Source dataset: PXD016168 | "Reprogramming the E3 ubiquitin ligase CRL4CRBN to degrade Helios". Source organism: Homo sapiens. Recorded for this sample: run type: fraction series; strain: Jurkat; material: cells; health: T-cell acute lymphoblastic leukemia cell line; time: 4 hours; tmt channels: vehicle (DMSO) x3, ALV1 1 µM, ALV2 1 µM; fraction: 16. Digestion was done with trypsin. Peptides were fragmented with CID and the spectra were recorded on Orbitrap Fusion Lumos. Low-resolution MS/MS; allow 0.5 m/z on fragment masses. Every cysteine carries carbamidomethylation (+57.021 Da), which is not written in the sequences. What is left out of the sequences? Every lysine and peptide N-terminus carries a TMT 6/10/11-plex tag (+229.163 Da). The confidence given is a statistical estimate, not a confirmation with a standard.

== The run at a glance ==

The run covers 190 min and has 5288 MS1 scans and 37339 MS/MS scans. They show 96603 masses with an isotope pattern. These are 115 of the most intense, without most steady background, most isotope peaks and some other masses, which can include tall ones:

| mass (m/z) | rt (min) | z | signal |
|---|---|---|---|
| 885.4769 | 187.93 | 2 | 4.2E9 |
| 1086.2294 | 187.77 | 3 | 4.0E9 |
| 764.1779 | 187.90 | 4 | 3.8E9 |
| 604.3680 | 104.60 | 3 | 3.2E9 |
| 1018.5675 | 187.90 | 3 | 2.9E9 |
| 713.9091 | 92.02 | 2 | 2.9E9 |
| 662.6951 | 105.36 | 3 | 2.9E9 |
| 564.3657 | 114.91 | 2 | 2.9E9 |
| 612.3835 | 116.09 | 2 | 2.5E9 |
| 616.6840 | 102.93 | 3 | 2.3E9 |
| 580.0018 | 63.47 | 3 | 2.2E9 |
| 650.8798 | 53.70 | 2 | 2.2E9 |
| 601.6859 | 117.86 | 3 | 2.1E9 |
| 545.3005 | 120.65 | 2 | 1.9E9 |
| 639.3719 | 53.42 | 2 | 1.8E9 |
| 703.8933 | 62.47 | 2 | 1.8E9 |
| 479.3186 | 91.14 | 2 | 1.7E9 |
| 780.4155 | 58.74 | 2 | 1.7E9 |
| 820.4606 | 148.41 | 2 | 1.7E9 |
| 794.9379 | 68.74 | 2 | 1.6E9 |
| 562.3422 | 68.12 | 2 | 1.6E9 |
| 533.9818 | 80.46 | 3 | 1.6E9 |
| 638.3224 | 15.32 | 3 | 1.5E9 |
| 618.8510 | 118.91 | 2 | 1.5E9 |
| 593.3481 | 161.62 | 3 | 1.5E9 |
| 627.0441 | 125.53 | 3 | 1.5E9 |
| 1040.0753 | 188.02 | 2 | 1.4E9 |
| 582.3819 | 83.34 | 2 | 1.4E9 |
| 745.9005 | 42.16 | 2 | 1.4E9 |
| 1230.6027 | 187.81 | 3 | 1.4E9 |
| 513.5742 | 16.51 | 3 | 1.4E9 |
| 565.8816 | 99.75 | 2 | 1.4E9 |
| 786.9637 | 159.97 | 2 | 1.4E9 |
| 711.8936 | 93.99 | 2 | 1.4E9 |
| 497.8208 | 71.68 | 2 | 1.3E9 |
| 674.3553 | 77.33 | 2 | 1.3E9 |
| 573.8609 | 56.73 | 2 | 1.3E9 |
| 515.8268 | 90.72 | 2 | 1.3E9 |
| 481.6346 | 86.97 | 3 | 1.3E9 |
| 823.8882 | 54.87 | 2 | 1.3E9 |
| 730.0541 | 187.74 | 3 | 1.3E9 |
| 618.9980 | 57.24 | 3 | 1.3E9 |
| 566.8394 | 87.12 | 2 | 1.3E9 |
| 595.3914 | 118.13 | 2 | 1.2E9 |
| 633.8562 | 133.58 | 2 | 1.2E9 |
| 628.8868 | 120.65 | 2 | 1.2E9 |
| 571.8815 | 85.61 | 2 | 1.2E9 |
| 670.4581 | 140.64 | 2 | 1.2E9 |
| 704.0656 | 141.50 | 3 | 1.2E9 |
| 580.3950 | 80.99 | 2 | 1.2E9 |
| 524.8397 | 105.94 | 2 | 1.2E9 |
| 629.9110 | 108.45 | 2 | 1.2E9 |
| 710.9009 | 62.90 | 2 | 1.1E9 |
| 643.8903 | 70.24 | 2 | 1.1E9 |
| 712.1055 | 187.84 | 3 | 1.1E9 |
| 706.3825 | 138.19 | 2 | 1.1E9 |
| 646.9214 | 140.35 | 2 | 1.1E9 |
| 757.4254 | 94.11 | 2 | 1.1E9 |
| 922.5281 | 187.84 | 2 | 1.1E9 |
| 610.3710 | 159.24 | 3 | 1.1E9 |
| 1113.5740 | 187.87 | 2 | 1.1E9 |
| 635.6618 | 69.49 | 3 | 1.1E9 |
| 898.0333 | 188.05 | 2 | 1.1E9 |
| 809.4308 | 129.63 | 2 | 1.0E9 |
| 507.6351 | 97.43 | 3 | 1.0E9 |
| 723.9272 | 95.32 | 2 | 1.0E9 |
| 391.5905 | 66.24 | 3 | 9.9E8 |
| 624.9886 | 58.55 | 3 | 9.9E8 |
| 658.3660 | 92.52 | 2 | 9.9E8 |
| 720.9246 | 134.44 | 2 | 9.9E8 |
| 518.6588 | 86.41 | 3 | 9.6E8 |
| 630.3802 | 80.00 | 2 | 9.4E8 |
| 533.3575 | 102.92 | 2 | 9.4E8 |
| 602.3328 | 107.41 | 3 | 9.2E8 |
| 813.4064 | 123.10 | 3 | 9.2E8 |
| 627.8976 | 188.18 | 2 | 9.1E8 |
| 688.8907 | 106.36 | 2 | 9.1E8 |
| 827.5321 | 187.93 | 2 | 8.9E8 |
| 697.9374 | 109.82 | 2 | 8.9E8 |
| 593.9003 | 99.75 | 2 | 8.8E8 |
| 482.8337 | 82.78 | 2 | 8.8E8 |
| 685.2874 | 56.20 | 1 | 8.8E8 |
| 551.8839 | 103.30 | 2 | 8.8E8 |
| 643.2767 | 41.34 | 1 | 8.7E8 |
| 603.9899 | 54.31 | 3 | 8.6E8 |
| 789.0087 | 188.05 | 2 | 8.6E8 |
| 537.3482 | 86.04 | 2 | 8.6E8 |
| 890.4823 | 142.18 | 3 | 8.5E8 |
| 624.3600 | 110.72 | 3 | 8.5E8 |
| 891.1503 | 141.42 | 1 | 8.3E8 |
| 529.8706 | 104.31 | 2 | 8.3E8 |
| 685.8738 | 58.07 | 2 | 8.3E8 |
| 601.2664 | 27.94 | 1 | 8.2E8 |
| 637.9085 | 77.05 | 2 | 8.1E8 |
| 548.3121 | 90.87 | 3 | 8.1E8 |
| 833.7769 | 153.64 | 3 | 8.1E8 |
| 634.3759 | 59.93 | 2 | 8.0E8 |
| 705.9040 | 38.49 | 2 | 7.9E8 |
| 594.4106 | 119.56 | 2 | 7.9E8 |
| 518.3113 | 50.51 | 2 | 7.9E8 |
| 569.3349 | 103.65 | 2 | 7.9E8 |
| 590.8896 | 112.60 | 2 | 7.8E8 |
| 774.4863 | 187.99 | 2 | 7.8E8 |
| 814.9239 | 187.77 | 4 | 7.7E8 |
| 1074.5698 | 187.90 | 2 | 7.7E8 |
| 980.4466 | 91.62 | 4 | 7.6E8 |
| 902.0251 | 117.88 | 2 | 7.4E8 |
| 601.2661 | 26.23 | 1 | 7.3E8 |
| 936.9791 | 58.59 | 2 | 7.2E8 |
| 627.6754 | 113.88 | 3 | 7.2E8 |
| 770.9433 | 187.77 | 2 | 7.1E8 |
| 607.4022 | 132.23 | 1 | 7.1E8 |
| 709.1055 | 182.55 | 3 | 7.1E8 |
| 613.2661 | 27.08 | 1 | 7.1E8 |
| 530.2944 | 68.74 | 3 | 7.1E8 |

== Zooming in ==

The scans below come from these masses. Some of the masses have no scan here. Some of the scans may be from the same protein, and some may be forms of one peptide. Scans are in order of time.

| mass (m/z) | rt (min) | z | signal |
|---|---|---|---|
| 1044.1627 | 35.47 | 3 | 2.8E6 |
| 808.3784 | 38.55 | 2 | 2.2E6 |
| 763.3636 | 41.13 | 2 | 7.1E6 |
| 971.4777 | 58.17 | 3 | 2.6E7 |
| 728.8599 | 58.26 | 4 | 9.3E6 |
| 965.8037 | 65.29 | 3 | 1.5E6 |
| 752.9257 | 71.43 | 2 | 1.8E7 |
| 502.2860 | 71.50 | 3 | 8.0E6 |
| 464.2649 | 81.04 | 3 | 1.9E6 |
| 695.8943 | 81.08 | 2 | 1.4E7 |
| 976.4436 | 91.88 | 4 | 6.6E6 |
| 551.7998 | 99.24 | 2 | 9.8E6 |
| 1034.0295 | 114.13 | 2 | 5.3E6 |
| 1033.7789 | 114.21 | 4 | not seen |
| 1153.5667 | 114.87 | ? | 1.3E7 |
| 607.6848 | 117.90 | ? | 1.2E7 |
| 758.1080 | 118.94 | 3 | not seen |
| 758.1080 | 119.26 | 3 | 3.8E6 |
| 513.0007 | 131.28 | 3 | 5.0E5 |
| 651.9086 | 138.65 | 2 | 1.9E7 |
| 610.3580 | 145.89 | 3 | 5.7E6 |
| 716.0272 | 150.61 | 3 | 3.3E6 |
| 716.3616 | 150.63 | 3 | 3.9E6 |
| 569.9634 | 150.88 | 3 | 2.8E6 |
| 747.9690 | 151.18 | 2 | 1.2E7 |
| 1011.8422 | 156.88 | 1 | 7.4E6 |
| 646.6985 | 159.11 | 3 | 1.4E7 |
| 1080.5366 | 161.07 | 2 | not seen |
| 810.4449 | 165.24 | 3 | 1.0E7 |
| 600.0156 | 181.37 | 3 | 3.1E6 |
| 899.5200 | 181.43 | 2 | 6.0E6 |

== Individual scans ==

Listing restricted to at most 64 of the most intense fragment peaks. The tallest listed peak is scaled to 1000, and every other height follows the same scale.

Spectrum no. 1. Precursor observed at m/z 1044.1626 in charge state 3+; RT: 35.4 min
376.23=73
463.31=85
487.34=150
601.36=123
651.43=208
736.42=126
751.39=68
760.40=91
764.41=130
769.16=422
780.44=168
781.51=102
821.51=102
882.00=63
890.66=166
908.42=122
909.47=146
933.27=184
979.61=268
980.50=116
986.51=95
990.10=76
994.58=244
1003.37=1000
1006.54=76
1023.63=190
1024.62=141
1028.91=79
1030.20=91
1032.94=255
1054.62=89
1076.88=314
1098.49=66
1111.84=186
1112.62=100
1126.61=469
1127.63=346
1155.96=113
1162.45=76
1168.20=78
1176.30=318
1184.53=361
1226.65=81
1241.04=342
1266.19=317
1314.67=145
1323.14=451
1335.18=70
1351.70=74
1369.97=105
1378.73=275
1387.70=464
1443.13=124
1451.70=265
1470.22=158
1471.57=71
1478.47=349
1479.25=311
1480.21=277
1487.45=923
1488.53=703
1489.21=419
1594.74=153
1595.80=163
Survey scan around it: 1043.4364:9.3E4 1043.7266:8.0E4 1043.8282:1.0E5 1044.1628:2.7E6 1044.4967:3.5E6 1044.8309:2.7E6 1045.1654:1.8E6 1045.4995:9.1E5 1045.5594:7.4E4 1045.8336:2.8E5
Proposed sequence: QENYGSAFPQGGENRNENEESTSK, firm
Fragment assignments:
- y1, 376.23
- y2, 463.31
- b2, 487.34
- b3, 601.36
- y4, 651.43
- b4, 764.41
- y11^2+, 769.16
- y5, 780.44
- y5 13C, 781.51
- b5, 821.51
- y14^2+, 890.66
- b6, 908.42
- y6, 909.47
- b15^2+, 933.27
- b7, 979.61
- b7 13C, 980.50
- b16^2+, 990.10
- y16^2+, 1003.37
- y7-NH3, 1006.54
- y7, 1023.63
- y7 13C, 1024.62
- b17^2+, 1054.62
- y17^2+, 1076.88
- b18^2+, 1111.84
- b8, 1126.61
- b8 13C, 1127.63
- y19^2+, 1155.96
- b19^2+, 1176.30
- y20^2+, 1184.53
- b20^2+, 1241.04
- b10, 1351.70
- b13, 1594.74
- b13 13C, 1595.80

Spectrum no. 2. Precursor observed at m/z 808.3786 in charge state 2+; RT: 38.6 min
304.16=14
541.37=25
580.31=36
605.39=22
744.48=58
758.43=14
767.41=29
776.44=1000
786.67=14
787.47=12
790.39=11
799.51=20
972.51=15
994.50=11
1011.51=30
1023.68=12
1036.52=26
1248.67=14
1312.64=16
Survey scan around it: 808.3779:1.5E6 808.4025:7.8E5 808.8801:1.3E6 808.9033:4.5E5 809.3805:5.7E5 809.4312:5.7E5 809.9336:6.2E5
Proposed sequence: M[Oxidation]LDQSTDFEER, good
Fragment assignments:
- y2, 304.16
- y4, 580.31
- b3, 605.39
- prec-H2O^2+, 799.51
- y8, 1011.51
- b7, 1036.52
- b9, 1312.64

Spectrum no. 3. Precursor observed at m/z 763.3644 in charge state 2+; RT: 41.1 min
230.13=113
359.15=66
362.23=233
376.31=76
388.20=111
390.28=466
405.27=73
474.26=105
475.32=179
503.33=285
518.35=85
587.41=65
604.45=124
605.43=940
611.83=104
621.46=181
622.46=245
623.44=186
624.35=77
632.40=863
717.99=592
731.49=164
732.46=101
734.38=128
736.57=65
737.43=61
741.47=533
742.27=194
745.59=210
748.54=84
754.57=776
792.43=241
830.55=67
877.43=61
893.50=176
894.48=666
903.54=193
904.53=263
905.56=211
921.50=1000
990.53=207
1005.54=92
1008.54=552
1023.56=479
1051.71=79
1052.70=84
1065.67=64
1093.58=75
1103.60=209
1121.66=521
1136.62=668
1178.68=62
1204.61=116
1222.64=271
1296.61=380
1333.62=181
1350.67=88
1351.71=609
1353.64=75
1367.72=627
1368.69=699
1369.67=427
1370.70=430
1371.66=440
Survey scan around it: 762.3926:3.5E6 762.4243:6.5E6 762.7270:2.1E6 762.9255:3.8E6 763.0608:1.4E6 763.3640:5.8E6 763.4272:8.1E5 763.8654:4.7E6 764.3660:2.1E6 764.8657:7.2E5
Proposed sequence: CLECESLTER, firm
Fragment assignments:
- a1, 362.23
- y3-NH3, 388.20
- b1, 390.28
- y3, 405.27
- a2, 475.32
- b2, 503.33
- y4, 518.35
- y5-H2O, 587.41
- a3, 604.45
- y5, 605.43
- b3, 632.40
- y6, 734.38
- prec-H2O^2+, 754.57
- b4, 792.43
- y7-NH3, 877.43
- a5, 893.50
- y7, 894.48
- b5-H2O, 903.54
- b5, 921.50
- b6-H2O, 990.53
- y8-H2O, 1005.54
- b6, 1008.54
- y8, 1023.56
- a7, 1093.58
- b7-H2O, 1103.60
- b7, 1121.66
- y9, 1136.62
- b8-H2O, 1204.61
- b8, 1222.64
- b9-H2O, 1333.62
- b9, 1351.71

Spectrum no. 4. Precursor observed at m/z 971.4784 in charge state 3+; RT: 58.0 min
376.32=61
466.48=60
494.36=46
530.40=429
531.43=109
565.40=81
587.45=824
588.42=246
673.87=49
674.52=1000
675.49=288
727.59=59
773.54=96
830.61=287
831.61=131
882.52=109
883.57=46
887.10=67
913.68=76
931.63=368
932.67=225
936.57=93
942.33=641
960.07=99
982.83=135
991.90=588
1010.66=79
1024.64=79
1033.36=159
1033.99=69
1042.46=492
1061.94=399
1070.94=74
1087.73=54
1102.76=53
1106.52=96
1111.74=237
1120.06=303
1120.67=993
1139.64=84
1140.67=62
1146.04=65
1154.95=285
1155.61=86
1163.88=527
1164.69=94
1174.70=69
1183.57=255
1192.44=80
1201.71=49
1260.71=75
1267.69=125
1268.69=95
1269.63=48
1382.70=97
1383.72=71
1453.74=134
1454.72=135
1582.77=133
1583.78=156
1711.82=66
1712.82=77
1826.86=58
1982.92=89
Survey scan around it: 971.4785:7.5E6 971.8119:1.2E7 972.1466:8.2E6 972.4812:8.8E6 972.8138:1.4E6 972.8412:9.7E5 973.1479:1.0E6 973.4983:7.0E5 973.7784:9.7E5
Proposed sequence: TYASTEQEQDAEENGVTGVSGPGK, firm
Fragment assignments:
- y1, 376.32
- b2, 494.36
- y3, 530.40
- y3 13C, 531.43
- b3, 565.40
- y4, 587.45
- y4 13C, 588.42
- y5, 674.52
- y5 13C, 675.49
- b11^2+, 727.59
- y6, 773.54
- y7, 830.61
- y7 13C, 831.61
- b6, 882.52
- b6 13C, 883.57
- y8, 931.63
- y8 13C, 932.67
- b15^2+, 942.33
- b16^2+, 991.90
- b7, 1010.66
- b17^2+, 1042.46
- y10, 1087.73
- b19^2+, 1120.06
- b8, 1139.64
- b8 13C, 1140.67
- b20^2+, 1163.88
- y21^2+, 1174.70
- b21^2+, 1192.44
- y11, 1201.71
- b9, 1267.69
- b9 13C, 1268.69
- b10, 1382.70
- b10 13C, 1383.72
- b11, 1453.74
- b11 13C, 1454.72
- b12, 1582.77
- b12 13C, 1583.78
- b13, 1711.82
- b13 13C, 1712.82

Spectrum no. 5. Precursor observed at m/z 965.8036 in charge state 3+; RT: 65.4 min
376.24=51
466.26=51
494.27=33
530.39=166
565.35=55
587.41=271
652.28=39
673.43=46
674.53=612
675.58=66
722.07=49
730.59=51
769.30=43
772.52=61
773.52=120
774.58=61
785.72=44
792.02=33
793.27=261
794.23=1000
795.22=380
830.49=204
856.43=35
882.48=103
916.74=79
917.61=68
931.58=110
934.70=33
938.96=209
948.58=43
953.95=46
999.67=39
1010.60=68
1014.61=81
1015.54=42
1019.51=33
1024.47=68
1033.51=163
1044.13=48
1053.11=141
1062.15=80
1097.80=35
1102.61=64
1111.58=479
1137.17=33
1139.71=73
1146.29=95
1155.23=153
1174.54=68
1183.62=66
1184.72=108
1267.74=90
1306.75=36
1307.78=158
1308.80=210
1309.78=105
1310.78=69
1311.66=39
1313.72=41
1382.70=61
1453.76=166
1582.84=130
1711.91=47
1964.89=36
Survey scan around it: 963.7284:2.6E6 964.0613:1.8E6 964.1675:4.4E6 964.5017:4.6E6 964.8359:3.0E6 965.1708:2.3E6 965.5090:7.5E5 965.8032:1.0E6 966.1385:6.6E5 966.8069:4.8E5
Relative to scan 4, this peptide measures about 17.02 Da lighter. The peaks in common include that scan's b13, y1, y3, y4, y5, y6, y7 and y8. Moved by the same mass, divided by the ion's charge: that scan's b17^2+ to 1033.51, b19^2+ to 1111.58, b20^2+ to 1155.23, b21^2+ to 1183.62, y11 to 1184.72.
Proposed sequence: TYASTEQEQDAEEN[Ammonia-loss]GVTGVSGPGK, fair
Fragment assignments:
- y1, 376.24
- b2, 494.27
- y3, 530.39
- b3, 565.35
- y4, 587.41
- b4, 652.28
- y5, 674.53
- y5 13C, 675.58
- y13^2+, 722.07
- y6, 773.52
- y6 13C, 774.58
- b12^2+, 792.02
- y7, 830.49
- b13^2+, 856.43
- b6, 882.48
- y8, 931.58
- b7, 1010.60
- b17-H2O^2+, 1024.47
- b17^2+, 1033.51
- b18-H2O^2+, 1053.11
- b18^2+, 1062.15
- b19-H2O^2+, 1102.61
- b19^2+, 1111.58
- b8, 1139.71
- b20-H2O^2+, 1146.29
- b20^2+, 1155.23
- b21-H2O^2+, 1174.54
- b21^2+, 1183.62
- y11, 1184.72
- b9, 1267.74
- y12, 1313.72
- b10, 1382.70
- b11, 1453.76
- b12, 1582.84
- b13, 1711.91
- b16, 1964.89

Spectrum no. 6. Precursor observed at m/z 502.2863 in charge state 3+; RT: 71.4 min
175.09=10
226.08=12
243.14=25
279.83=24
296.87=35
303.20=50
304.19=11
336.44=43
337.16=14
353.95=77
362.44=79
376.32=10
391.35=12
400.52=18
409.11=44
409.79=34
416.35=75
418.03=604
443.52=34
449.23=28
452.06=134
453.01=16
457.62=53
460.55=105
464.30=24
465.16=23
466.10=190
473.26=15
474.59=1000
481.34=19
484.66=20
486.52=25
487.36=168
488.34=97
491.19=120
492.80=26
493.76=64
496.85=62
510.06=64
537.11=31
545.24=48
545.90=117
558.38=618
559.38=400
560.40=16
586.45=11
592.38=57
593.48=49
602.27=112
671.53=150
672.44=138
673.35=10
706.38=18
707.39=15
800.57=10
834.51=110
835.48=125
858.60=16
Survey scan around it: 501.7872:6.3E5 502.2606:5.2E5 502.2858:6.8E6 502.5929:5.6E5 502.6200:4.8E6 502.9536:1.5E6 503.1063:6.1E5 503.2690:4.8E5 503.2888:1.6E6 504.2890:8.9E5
Proposed sequence: SFQNQIAAIQR, firm
Fragment assignments:
- y5^2+, 279.83
- y2, 303.20
- y6^2+, 336.44
- y3, 416.35
- b5^2+, 418.03
- b2, 464.30
- b6^2+, 474.59
- y4, 487.36
- b7^2+, 510.06
- y5, 558.38
- b3, 592.38
- b9^2+, 602.27
- y6, 671.53
- b5, 834.51

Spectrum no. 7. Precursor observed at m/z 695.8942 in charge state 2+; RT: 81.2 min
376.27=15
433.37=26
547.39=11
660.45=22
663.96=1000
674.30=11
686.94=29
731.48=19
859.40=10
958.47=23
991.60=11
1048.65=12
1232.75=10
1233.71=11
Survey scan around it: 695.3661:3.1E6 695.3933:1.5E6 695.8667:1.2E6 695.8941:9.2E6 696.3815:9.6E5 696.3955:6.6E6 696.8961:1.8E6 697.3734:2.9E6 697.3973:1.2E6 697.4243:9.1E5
Proposed sequence: GLFYSM[Oxidation]AK, good
Fragment assignments:
- y1, 376.27
- b3, 547.39
- prec-H2O^2+, 686.94

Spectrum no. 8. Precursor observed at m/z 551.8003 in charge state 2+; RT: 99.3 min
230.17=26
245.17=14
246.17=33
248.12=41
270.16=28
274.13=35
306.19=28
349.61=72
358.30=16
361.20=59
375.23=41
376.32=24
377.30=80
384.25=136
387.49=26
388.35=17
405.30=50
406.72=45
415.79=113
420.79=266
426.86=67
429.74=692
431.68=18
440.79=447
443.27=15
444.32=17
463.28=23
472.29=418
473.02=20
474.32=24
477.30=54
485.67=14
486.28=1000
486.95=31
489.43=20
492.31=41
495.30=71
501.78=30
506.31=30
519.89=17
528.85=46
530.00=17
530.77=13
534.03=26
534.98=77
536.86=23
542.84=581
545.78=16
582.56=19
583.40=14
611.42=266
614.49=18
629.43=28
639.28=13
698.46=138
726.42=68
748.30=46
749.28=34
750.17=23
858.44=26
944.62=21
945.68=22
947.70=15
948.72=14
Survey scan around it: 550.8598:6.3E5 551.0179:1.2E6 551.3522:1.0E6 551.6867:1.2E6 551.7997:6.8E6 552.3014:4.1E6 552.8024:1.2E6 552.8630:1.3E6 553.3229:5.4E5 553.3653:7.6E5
Proposed sequence: FPHSCLL, firm
Fragment assignments:
- b1, 377.30
- y3, 405.30
- b5-H2O^2+, 420.79
- b5^2+, 429.74
- b6^2+, 486.28
- y4, 492.31
- prec-H2O^2+, 542.84
- b3, 611.42
- y5, 629.43
- b4, 698.46
- y6, 726.42
- b5, 858.44

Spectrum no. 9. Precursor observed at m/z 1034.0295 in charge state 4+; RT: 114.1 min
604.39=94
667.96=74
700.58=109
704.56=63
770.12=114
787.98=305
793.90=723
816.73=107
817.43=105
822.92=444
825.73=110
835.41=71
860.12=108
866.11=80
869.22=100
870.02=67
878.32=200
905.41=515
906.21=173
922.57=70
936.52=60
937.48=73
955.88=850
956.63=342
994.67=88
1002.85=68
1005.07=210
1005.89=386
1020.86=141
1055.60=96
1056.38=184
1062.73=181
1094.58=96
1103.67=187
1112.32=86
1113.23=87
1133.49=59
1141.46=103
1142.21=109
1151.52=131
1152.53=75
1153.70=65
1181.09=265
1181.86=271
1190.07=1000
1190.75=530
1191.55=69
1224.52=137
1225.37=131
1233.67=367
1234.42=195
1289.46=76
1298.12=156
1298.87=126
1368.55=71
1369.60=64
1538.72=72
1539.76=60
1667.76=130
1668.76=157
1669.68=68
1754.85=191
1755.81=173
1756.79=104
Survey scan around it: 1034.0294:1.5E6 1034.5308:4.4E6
Proposed sequence: CESDNTTNGCGLESPGNTVTPVNVNEVKPINK via the M+1 peak, tentative or CESDNTTNGCGLESPGN[Deamidated]TVTPVNVNEVKPINK, speculative or CESDNTTNGCGLESPGNTVTPVN[Deamidated]VNEVKPINK, speculative
Deamidation and a 13C precursor both add about 1 Da.
Fragment assignments for the leading candidate:
- y4 or y8^2+, 700.58
- y18^3+, 793.90
- b5-H2O, 817.43
- y19^3+, 822.92
- b5, 835.41
- y12^2+, 905.41
- y22^3+, 922.57
- b6, 936.52
- y13^2+, 955.88
- y24^3+, 994.67
- b17-H2O^2+, 1002.85
- y14^2+, 1005.07
- y15^2+, 1055.60
- b18^2+, 1062.73
- b19^2+, 1112.32
- b8-H2O, 1133.49
- y17^2+, 1141.46
- b8, 1151.52
- b8 13C, 1152.53
- y18^2+, 1190.07
- y19^2+, 1233.67
- y20^2+, 1298.12
- b10, 1368.55
- b10 13C, 1369.60
- b12, 1538.72
- b12 13C, 1539.76
- b13, 1667.76
- b13 13C, 1668.76
- b14, 1754.85
- b14 13C, 1755.81

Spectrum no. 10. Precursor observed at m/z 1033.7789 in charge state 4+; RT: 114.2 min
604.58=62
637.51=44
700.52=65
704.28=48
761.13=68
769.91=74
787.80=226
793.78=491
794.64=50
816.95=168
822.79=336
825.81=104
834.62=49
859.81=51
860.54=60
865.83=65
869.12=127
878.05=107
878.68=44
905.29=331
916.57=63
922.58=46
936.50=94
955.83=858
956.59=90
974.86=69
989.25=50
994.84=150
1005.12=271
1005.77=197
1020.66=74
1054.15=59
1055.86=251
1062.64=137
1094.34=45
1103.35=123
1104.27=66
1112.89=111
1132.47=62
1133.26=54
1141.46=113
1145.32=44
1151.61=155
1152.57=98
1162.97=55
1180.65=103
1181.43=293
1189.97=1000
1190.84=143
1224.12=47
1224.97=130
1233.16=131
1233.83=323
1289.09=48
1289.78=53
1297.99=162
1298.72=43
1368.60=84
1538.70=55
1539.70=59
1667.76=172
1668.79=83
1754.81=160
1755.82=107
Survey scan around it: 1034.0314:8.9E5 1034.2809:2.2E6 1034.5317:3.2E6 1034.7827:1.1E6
Proposed sequence: CESDNTTNGCGLESPGNTVTPVNVNEVKPINK, good
Fragment assignments:
- y18^3+, 793.78
- y19^3+, 822.79
- y20^3+, 865.83
- b14^2+, 878.05
- y12^2+, 905.29
- b6, 936.50
- y13^2+, 955.83
- y24^3+, 994.84
- y14^2+, 1005.12
- y15^2+, 1055.86
- b18^2+, 1062.64
- y16^2+, 1112.89
- y17^2+, 1141.46
- b8, 1151.61
- b8 13C, 1152.57
- a9 or y18-H2O^2+, 1180.65
- y18^2+, 1189.97
- y19^2+, 1233.16
- y20^2+, 1297.99
- b10, 1368.60
- b12, 1538.70
- b13, 1667.76
- b13 13C, 1668.79
- b14, 1754.81
- b14 13C, 1755.82

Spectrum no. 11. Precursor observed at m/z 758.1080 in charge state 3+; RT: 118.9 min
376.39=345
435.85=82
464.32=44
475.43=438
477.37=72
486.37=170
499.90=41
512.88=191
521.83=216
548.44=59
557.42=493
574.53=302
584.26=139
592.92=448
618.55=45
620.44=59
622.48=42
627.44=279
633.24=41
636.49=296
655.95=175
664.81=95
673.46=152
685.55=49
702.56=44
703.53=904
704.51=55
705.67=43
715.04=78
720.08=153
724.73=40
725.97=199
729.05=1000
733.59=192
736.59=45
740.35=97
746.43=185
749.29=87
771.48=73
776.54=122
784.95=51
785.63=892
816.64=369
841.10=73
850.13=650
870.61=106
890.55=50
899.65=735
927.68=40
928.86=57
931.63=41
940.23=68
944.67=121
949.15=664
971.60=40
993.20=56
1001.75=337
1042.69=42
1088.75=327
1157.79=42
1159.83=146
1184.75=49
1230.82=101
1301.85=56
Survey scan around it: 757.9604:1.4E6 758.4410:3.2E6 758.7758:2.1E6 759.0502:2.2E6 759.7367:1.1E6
Proposed sequence: GYGLLHTAAASGQIEVVK, firm
Fragment assignments:
- y1, 376.39
- b6^2+, 435.85
- y2, 475.43
- b7^2+, 486.37
- b8^2+, 521.83
- b9-H2O^2+, 548.44
- b9^2+, 557.42
- y3, 574.53
- b10^2+, 592.92
- b4, 620.44
- b11-H2O^2+, 627.44
- b11^2+, 636.49
- b12-H2O^2+, 655.95
- b12^2+, 664.81
- y4-H2O, 685.55
- y4, 703.53
- y4 13C, 704.51
- b13-H2O^2+, 720.08
- b13^2+, 729.05
- b5, 733.59
- b14-H2O^2+, 776.54
- b14^2+, 785.63
- y5, 816.64
- b15-H2O^2+, 841.10
- b15^2+, 850.13
- b6, 870.61
- b16-H2O^2+, 890.55
- b16^2+, 899.65
- y6-NH3, 927.68
- b17-H2O^2+, 940.23
- y6, 944.67
- b17^2+, 949.15
- b7, 971.60
- y7, 1001.75
- b8, 1042.69
- y8, 1088.75
- y9, 1159.83
- b10, 1184.75
- y10, 1230.82
- y11, 1301.85

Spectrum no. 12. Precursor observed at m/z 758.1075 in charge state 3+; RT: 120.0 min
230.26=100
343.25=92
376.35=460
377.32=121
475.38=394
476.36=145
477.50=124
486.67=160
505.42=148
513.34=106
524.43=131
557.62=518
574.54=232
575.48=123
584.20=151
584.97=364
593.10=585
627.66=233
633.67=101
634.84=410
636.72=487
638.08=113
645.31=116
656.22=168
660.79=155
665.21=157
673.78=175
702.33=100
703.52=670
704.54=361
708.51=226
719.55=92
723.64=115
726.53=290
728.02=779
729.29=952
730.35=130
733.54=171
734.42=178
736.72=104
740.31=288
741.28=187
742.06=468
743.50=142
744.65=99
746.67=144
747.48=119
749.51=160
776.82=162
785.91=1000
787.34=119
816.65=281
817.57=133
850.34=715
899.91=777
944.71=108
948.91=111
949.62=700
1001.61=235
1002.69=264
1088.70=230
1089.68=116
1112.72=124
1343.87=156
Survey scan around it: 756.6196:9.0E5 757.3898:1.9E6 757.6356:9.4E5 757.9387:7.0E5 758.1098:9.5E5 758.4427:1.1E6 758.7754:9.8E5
The same precursor as scan 11. Shared peaks include that scan's y1, y2, y3, y4, y5, y6, y7 and y8.
Proposed sequence: GYGLLHTAAASGQIEVVK, firm
Fragment assignments:
- y1, 376.35
- y1 13C, 377.32
- y2, 475.38
- y2 13C, 476.36
- b9^2+, 557.62
- y3, 574.54
- b10^2+, 593.10
- b11^2+, 636.72
- b12^2+, 665.21
- y12^2+, 702.33
- y4, 703.52
- y4 13C, 704.54
- b13^2+, 729.29
- b5, 733.54
- b14^2+, 785.91
- y5, 816.65
- y5 13C, 817.57
- b15^2+, 850.34
- b16^2+, 899.91
- y6, 944.71
- y7, 1001.61
- y8, 1088.70
- y8 13C, 1089.68

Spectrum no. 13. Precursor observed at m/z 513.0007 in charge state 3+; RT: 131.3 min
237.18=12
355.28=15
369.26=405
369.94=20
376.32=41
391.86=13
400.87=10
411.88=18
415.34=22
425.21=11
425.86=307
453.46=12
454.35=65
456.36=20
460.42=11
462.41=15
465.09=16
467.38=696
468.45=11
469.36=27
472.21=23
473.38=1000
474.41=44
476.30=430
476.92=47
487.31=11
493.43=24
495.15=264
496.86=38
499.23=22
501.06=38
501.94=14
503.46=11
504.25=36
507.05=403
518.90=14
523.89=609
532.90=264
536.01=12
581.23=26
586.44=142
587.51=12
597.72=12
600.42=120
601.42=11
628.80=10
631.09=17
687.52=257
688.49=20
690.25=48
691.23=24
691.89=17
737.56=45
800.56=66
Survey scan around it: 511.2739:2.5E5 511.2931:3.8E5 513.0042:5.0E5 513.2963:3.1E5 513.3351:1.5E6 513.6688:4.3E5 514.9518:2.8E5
Proposed sequence: GSLLHLTLPK, firm
Fragment assignments:
- b5^2+, 369.26
- y1, 376.32
- b6^2+, 425.86
- y2-NH3, 456.36
- b7-H2O^2+, 467.38
- y2, 473.38
- y2 13C, 474.41
- b7^2+, 476.30
- prec-H2O^3+, 507.05
- b8-H2O^2+, 523.89
- b8^2+, 532.90
- y3, 586.44
- y3 13C, 587.51
- b4, 600.42
- b4 13C, 601.42
- y4, 687.52
- y4 13C, 688.49
- b5, 737.56
- y5, 800.56

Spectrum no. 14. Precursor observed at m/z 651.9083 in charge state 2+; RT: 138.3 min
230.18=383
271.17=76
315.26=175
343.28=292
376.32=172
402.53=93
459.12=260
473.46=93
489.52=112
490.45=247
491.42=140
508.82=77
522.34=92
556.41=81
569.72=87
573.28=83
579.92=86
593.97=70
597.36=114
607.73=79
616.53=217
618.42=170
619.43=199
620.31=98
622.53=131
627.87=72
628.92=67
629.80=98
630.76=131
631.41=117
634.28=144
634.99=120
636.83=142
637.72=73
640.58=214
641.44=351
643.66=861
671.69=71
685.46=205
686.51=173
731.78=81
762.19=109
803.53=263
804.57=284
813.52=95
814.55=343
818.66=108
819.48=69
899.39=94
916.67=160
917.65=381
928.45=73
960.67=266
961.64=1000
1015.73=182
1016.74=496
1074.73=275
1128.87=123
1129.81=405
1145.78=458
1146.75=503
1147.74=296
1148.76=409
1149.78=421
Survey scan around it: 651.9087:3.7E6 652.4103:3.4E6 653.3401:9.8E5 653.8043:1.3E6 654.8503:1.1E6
Proposed sequence: LFQGQLVLR, firm
Fragment assignments:
- y2-NH3, 271.17
- b1 or y6^2+, 343.28
- b2, 490.45
- b3, 618.42
- y6, 685.46
- b5, 803.53
- y7, 813.52
- b6, 916.67
- y8, 960.67
- b7, 1015.73
- b8, 1128.87

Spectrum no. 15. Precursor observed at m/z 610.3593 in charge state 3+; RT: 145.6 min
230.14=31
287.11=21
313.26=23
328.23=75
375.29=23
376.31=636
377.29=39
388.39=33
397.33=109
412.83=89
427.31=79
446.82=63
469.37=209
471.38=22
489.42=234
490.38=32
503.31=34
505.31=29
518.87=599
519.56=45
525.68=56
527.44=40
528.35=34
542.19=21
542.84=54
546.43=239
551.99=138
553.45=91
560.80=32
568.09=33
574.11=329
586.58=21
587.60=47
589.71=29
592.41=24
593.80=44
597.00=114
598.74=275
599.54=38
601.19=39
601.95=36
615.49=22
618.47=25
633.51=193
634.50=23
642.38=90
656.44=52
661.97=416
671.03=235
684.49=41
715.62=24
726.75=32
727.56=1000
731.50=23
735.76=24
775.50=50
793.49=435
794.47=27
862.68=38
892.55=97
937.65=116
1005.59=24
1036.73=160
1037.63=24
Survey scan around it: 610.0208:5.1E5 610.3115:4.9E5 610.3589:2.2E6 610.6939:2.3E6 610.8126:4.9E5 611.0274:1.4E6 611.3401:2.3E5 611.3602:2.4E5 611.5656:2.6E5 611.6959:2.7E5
Proposed sequence: SPLEAPLVCSGLK, firm
Fragment assignments:
- y1, 376.31
- y1 13C, 377.29
- y5^2+ or b2-NH3, 397.33
- b6^2+, 412.83
- y6^2+, 446.82
- b7^2+, 469.37
- y2-H2O, 471.38
- y2, 489.42
- y2 13C, 490.38
- y7^2+, 503.31
- b8^2+, 518.87
- b3, 527.44
- y3, 546.43
- y8^2+, 551.99
- y9^2+, 587.60
- b9^2+, 598.74
- y4-H2O, 615.49
- y4, 633.51
- y4 13C, 634.50
- b10^2+, 642.38
- b4, 656.44
- b11-H2O^2+, 661.97
- b11^2+, 671.03
- b12^2+ or b5, 727.56
- y5-H2O, 775.50
- y5, 793.49
- y5 13C, 794.47
- y6, 892.55
- b7, 937.65
- y7, 1005.59
- b8, 1036.73
- b8 13C, 1037.63

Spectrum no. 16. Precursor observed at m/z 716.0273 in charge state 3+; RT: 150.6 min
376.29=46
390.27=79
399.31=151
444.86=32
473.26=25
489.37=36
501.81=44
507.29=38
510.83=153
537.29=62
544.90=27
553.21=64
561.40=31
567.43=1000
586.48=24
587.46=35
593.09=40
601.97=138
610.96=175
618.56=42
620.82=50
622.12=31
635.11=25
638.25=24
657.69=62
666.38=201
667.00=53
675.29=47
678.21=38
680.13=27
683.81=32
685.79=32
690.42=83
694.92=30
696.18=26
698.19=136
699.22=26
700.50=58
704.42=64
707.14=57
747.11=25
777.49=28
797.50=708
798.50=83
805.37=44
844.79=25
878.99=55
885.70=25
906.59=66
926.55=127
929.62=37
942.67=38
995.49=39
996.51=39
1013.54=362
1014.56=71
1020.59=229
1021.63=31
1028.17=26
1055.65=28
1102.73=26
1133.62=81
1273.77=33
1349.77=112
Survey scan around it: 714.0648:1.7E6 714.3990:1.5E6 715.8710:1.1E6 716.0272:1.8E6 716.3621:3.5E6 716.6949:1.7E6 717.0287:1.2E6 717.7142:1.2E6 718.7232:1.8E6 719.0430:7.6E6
Proposed sequence: FALESENISEPYFTNR, firm
Fragment assignments:
- y3, 390.27
- y6^2+, 399.31
- y8^2+, 507.29
- b7^2+, 510.83
- y4, 537.29
- b3, 561.40
- b8^2+, 567.43
- b9-H2O^2+, 601.97
- b9^2+, 610.96
- y10^2+, 620.82
- b10-H2O^2+, 666.38
- b4, 690.42
- y5, 700.50
- b5, 777.49
- y6, 797.50
- y6 13C, 798.50
- b13^2+, 878.99
- y15^2+, 885.70
- b6, 906.59
- y7, 926.55
- b14^2+, 929.62
- y8-H2O, 995.49
- y8, 1013.54
- y8 13C, 1014.56
- b7, 1020.59
- b7 13C, 1021.63
- b8, 1133.62
- b10, 1349.77

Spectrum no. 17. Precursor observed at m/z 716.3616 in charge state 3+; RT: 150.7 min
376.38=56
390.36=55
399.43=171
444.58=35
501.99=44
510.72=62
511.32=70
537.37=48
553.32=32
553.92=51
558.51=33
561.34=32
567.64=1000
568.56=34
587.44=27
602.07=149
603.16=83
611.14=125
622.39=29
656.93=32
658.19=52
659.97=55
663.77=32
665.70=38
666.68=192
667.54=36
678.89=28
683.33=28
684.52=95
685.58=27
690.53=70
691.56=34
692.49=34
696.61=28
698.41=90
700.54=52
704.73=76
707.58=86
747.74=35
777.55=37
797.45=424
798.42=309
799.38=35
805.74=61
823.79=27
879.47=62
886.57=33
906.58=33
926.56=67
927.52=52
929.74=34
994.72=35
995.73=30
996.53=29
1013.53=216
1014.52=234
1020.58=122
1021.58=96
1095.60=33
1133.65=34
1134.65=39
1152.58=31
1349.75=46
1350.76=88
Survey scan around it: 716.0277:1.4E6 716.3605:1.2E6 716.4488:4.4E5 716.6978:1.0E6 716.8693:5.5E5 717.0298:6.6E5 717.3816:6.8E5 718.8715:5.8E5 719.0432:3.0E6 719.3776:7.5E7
Proposed sequence: FALESENISEPYFTNR via the M+1 peak, firm
Fragment assignments:
- y3, 390.36
- y6^2+, 399.43
- y4, 537.37
- b3, 561.34
- b8^2+, 567.64
- b9-H2O^2+, 602.07
- b9^2+, 611.14
- b10-H2O^2+, 666.68
- y5-NH3, 683.33
- b4, 690.53
- b4 13C, 691.56
- y5, 700.54
- b5, 777.55
- y6, 797.45
- b6, 906.58
- y7, 926.56
- y8, 1013.53
- b7, 1020.58
- b7 13C, 1021.58
- b8, 1133.65
- b10, 1349.75

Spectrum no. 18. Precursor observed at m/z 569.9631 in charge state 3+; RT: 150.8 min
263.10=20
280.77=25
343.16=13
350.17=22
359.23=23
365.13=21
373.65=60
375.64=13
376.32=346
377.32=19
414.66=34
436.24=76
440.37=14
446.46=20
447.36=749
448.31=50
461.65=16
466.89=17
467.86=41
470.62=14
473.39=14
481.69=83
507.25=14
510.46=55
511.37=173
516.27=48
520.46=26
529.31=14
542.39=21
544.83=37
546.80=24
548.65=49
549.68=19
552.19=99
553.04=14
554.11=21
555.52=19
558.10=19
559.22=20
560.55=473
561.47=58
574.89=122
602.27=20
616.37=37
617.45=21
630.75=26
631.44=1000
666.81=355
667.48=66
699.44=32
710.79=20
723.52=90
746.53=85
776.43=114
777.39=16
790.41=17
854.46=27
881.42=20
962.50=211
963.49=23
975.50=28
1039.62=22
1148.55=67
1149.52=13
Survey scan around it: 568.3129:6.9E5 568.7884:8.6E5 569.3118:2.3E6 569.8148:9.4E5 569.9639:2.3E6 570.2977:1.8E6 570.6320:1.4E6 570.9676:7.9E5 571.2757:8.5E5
Proposed sequence: EPCCWWLAK, firm
Fragment assignments:
- y3^2+, 280.77
- b1, 359.23
- y1, 376.32
- y1 13C, 377.32
- y2, 447.36
- y2 13C, 448.31
- b5^2+, 481.69
- y3-H2O, 542.39
- y6^2+, 546.80
- y3, 560.55
- y3 13C, 561.47
- b6^2+, 574.89
- b3, 616.37
- b7^2+, 631.44
- b8^2+, 666.81
- y4, 746.53
- b4, 776.43
- b4 13C, 777.39
- b5, 962.50
- b5 13C, 963.49
- b6, 1148.55
- b6 13C, 1149.52

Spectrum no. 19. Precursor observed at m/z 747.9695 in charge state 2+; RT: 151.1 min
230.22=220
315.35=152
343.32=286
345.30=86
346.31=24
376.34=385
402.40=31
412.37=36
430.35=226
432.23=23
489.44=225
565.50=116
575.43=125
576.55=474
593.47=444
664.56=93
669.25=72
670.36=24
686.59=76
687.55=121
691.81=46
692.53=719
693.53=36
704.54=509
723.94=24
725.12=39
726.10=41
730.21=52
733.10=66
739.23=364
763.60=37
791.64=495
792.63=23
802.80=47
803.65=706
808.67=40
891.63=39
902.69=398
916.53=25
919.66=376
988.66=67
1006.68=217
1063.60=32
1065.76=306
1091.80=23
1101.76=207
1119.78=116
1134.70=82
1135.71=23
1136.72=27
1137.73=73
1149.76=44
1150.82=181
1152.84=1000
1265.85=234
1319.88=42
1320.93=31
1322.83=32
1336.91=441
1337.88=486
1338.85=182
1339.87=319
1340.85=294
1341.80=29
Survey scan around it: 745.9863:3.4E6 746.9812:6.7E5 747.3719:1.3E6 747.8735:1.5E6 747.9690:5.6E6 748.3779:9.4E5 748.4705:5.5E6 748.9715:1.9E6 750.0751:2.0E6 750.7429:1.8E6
Proposed sequence: ISYVVQSLK, firm
Fragment assignments:
- a1, 315.35
- b1, 343.32
- y1, 376.34
- b2-H2O, 412.37
- b2, 430.35
- y2, 489.44
- a3, 565.50
- b3-H2O, 575.43
- y3, 576.55
- b3, 593.47
- a4, 664.56
- y4-H2O, 686.59
- y4-NH3, 687.55
- b4, 692.53
- b4 13C, 693.53
- y4, 704.54
- prec-H2O^2+, 739.23
- a5, 763.60
- b5, 791.64
- b5 13C, 792.63
- y5, 803.65
- a6, 891.63
- y6, 902.69
- b6, 919.66
- b7-H2O, 988.66
- b7, 1006.68
- y7, 1065.76
- a8, 1091.80
- b8-H2O, 1101.76
- b8, 1119.78
- y8-H2O, 1134.70
- y8, 1152.84

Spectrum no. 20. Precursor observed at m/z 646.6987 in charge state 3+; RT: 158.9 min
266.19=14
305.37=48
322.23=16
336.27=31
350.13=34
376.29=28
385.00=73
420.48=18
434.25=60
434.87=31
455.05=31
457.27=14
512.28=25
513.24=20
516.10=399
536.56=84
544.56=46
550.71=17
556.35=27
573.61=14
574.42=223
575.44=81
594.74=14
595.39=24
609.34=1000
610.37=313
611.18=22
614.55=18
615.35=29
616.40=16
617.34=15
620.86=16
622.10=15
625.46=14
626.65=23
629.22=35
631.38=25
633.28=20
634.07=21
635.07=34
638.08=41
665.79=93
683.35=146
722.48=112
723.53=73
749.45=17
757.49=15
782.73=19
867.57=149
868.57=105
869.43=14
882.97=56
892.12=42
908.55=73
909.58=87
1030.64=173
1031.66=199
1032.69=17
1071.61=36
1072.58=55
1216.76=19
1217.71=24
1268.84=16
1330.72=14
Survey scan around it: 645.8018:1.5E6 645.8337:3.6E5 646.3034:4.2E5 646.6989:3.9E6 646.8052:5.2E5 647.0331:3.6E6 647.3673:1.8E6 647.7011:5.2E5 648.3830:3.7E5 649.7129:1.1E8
Proposed sequence: GSSLPPVYWLPSIHR, firm
Fragment assignments:
- y5^2+, 305.37
- b5^2+, 336.27
- b7^2+, 434.25
- y7^2+, 455.05
- y4, 512.28
- b8^2+, 516.10
- y8^2+, 536.56
- b4-H2O, 556.35
- b4, 574.42
- b4 13C, 575.44
- y5, 609.34
- y5 13C, 610.37
- b10^2+, 665.79
- y11^2+, 683.35
- y6, 722.48
- b7, 867.57
- b7 13C, 868.57
- y7, 908.55
- b8, 1030.64
- y8, 1071.61

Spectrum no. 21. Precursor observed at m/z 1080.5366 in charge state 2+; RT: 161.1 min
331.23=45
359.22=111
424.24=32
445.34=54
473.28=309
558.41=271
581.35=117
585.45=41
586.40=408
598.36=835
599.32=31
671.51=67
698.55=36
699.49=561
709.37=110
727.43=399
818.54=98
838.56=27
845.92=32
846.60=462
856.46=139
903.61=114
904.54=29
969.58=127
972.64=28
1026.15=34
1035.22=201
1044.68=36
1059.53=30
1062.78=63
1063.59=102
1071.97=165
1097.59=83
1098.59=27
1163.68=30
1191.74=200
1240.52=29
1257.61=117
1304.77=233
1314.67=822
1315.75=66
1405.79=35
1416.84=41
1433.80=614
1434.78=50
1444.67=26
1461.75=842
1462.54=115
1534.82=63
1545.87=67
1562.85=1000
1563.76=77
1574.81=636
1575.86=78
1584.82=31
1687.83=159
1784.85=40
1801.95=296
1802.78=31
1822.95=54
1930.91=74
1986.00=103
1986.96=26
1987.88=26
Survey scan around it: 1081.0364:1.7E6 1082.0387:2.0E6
Proposed sequence: ENILFGCQLEEPYYR, firm
Fragment assignments:
- a1, 331.23
- b1, 359.22
- a2, 445.34
- b2, 473.28
- a3, 558.41
- y4-NH3, 581.35
- b3, 586.40
- y4, 598.36
- y4 13C, 599.32
- a4, 671.51
- b4, 699.49
- y5-H2O, 709.37
- y5, 727.43
- a5, 818.54
- y6-H2O, 838.56
- b5, 846.60
- y6, 856.46
- b6, 903.61
- b6 13C, 904.54
- y7, 969.58
- b7, 1063.59
- y8, 1097.59
- y8 13C, 1098.59
- a8, 1163.68
- b8, 1191.74
- y9-NH3, 1240.52
- y9, 1257.61
- b9, 1304.77
- y10, 1314.67
- y10 13C, 1315.75
- a10, 1405.79
- b10-NH3, 1416.84
- b10, 1433.80
- b10 13C, 1434.78
- y11-NH3, 1444.67
- y11, 1461.75
- a11, 1534.82
- b11-NH3, 1545.87
- b11, 1562.85
- b11 13C, 1563.76
- y12, 1574.81
- y12 13C, 1575.86
- y13, 1687.83
- y14-NH3, 1784.85
- y14, 1801.95
- y14 13C, 1802.78
- b13, 1822.95
- b14, 1986.00
- b14 13C, 1986.96

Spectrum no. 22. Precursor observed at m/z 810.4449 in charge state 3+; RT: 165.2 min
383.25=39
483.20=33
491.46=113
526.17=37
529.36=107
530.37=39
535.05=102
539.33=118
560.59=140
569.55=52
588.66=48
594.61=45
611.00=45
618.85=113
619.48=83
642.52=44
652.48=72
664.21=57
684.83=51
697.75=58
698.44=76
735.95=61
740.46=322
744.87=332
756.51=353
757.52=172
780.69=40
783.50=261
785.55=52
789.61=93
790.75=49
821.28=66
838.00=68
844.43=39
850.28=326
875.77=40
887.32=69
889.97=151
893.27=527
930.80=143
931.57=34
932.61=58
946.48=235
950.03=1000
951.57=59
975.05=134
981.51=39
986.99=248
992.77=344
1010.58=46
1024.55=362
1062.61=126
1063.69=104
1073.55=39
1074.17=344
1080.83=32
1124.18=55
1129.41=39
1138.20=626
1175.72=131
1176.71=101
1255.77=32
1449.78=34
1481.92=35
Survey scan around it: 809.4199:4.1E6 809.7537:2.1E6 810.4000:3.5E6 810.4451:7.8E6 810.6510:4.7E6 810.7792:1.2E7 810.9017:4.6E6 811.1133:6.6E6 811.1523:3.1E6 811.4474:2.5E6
Proposed sequence: ALDINPQSSVLLCHIGVVQH, firm
Fragment assignments:
- y3, 383.25
- b7^2+, 491.46
- b3, 529.36
- b3 13C, 530.37
- b8^2+, 535.05
- y5, 539.33
- y10^2+, 588.66
- b10-H2O^2+, 618.85
- b4, 642.52
- y6, 652.48
- b12^2+, 740.46
- b5, 756.51
- b5 13C, 757.52
- b14^2+, 889.97
- b15^2+, 946.48
- b7, 981.51
- b17^2+, 1024.55
- y9, 1062.61
- y9 13C, 1063.69
- b18^2+, 1073.55
- y10, 1175.72
- y10 13C, 1176.71

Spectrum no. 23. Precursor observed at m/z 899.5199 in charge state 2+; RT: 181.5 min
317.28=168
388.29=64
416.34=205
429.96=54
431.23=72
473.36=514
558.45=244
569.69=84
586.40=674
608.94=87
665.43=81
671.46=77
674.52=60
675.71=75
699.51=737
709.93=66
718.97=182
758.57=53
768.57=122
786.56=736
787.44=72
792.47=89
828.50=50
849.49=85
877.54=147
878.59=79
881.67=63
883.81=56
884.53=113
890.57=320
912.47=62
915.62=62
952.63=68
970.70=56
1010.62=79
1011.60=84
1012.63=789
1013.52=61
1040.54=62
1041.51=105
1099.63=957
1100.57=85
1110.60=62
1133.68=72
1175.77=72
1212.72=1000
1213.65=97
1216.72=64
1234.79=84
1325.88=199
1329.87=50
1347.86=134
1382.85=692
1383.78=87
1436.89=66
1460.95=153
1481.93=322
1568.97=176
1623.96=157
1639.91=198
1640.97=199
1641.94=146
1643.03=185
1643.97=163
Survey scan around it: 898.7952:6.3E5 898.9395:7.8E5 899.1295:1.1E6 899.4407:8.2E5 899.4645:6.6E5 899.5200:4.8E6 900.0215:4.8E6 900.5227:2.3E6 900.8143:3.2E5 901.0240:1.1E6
Proposed sequence: SVGILSPSYTLLYR, firm
Fragment assignments:
- b1, 317.28
- a2, 388.29
- b2, 416.34
- b3, 473.36
- a4, 558.45
- b4, 586.40
- y5, 665.43
- a5, 671.46
- b5, 699.51
- a6, 758.57
- b6-H2O, 768.57
- b6, 786.56
- b6 13C, 787.44
- y6, 828.50
- b7, 883.81
- prec-H2O^2+, 890.57
- y7, 915.62
- b8-H2O, 952.63
- b8, 970.70
- y8, 1012.63
- y8 13C, 1013.52
- y9, 1099.63
- y9 13C, 1100.57
- b9, 1133.68
- y10, 1212.72
- y10 13C, 1213.65
- b10-H2O, 1216.72
- b10, 1234.79
- y11, 1325.88
- b11-H2O, 1329.87
- b11, 1347.86
- y12, 1382.85
- y12 13C, 1383.78
- b12, 1460.95
- y13, 1481.93
- b13, 1623.96

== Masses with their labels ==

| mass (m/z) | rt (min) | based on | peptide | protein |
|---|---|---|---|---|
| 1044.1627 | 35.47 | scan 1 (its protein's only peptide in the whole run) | QENYGSAFPQGGENRNENEESTSK | ZKSCAN1 (rests on one peptide) |
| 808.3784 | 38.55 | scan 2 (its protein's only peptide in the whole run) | M[Oxidation]LDQSTDFEER | SMTN (or a close relative) (rests on one peptide) |
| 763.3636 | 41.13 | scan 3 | CLECESLTER | USP1 |
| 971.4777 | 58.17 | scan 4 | TYASTEQEQDAEENGVTGVSGPGK | ABCC1 |
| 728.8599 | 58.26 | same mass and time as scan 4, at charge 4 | TYASTEQEQDAEENGVTGVSGPGK | ABCC1 |
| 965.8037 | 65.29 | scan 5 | TYASTEQEQDAEEN[Ammonia-loss]GVTGVSGPGK (uncertain) | ABCC1, if the peptide is right |
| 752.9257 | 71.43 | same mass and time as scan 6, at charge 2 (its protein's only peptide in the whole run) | SFQNQIAAIQR | INTS1 (rests on one peptide) |
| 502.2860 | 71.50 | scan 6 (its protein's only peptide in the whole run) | SFQNQIAAIQR | INTS1 (rests on one peptide) |
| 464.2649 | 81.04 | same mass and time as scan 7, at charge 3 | GLFYSM[Oxidation]AK | ABCC1 |
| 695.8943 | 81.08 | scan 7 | GLFYSM[Oxidation]AK | ABCC1 |
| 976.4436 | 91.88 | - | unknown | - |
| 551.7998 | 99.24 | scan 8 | FPHSCLL | NARS2 |
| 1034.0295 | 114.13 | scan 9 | CESDNTTNGCGLESPGNTVTPVNVNEVKPINK via the M+1 peak (uncertain) | USP1, if the peptide is right |
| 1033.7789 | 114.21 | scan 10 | CESDNTTNGCGLESPGNTVTPVNVNEVKPINK | USP1 |
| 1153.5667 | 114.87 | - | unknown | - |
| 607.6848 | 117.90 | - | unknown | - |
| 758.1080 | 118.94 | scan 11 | GYGLLHTAAASGQIEVVK | ANKRD52 |
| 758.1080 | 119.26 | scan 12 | GYGLLHTAAASGQIEVVK | ANKRD52 |
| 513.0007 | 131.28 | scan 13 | GSLLHLTLPK | USP19 |
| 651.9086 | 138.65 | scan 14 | LFQGQLVLR | USP1 |
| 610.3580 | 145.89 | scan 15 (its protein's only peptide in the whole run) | SPLEAPLVCSGLK | SENP5 (rests on one peptide) |
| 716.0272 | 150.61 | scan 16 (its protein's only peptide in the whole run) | FALESENISEPYFTNR | ANKRD36 (or a close relative) (rests on one peptide) |
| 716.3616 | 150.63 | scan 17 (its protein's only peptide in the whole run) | FALESENISEPYFTNR via the M+1 peak | ANKRD36 (or a close relative) (rests on one peptide) |
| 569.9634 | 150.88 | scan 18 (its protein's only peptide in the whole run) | EPCCWWLAK | FMR1 (rests on one peptide) |
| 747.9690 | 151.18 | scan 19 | ISYVVQSLK | USP1 |
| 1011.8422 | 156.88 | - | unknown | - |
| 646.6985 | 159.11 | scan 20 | GSSLPPVYWLPSIHR | DENND11 |
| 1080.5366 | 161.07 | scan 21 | ENILFGCQLEEPYYR | ABCC1 |
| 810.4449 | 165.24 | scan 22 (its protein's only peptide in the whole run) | ALDINPQSSVLLCHIGVVQH | CDC27 (rests on one peptide) |
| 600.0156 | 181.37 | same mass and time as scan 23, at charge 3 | SVGILSPSYTLLYR | DENND11 |
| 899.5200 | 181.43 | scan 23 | SVGILSPSYTLLYR | DENND11 |

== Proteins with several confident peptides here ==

- Scans 3, 10, 14 and 19: 4 peptides of Ubiquitin carboxyl-terminal hydrolase 1 (USP1, O94782). These scans cover residues 385-416, 429-437, 440-449 and 733-741 of its 785 residues. Scan 9 may belong here too.
- Scans 4, 7 and 21: 3 peptides of Multidrug resistance-associated protein 1 (ABCC1, P33527). These scans cover residues 724-738, 868-891 and 1519-1526 of its 1531 residues. Scan 5 may belong here too.
- Scans 20 and 23: 2 peptides of DENN domain-containing protein 11 (DENND11, A4D1U4). These scans cover residues 153-166 and 206-220 of its 455 residues.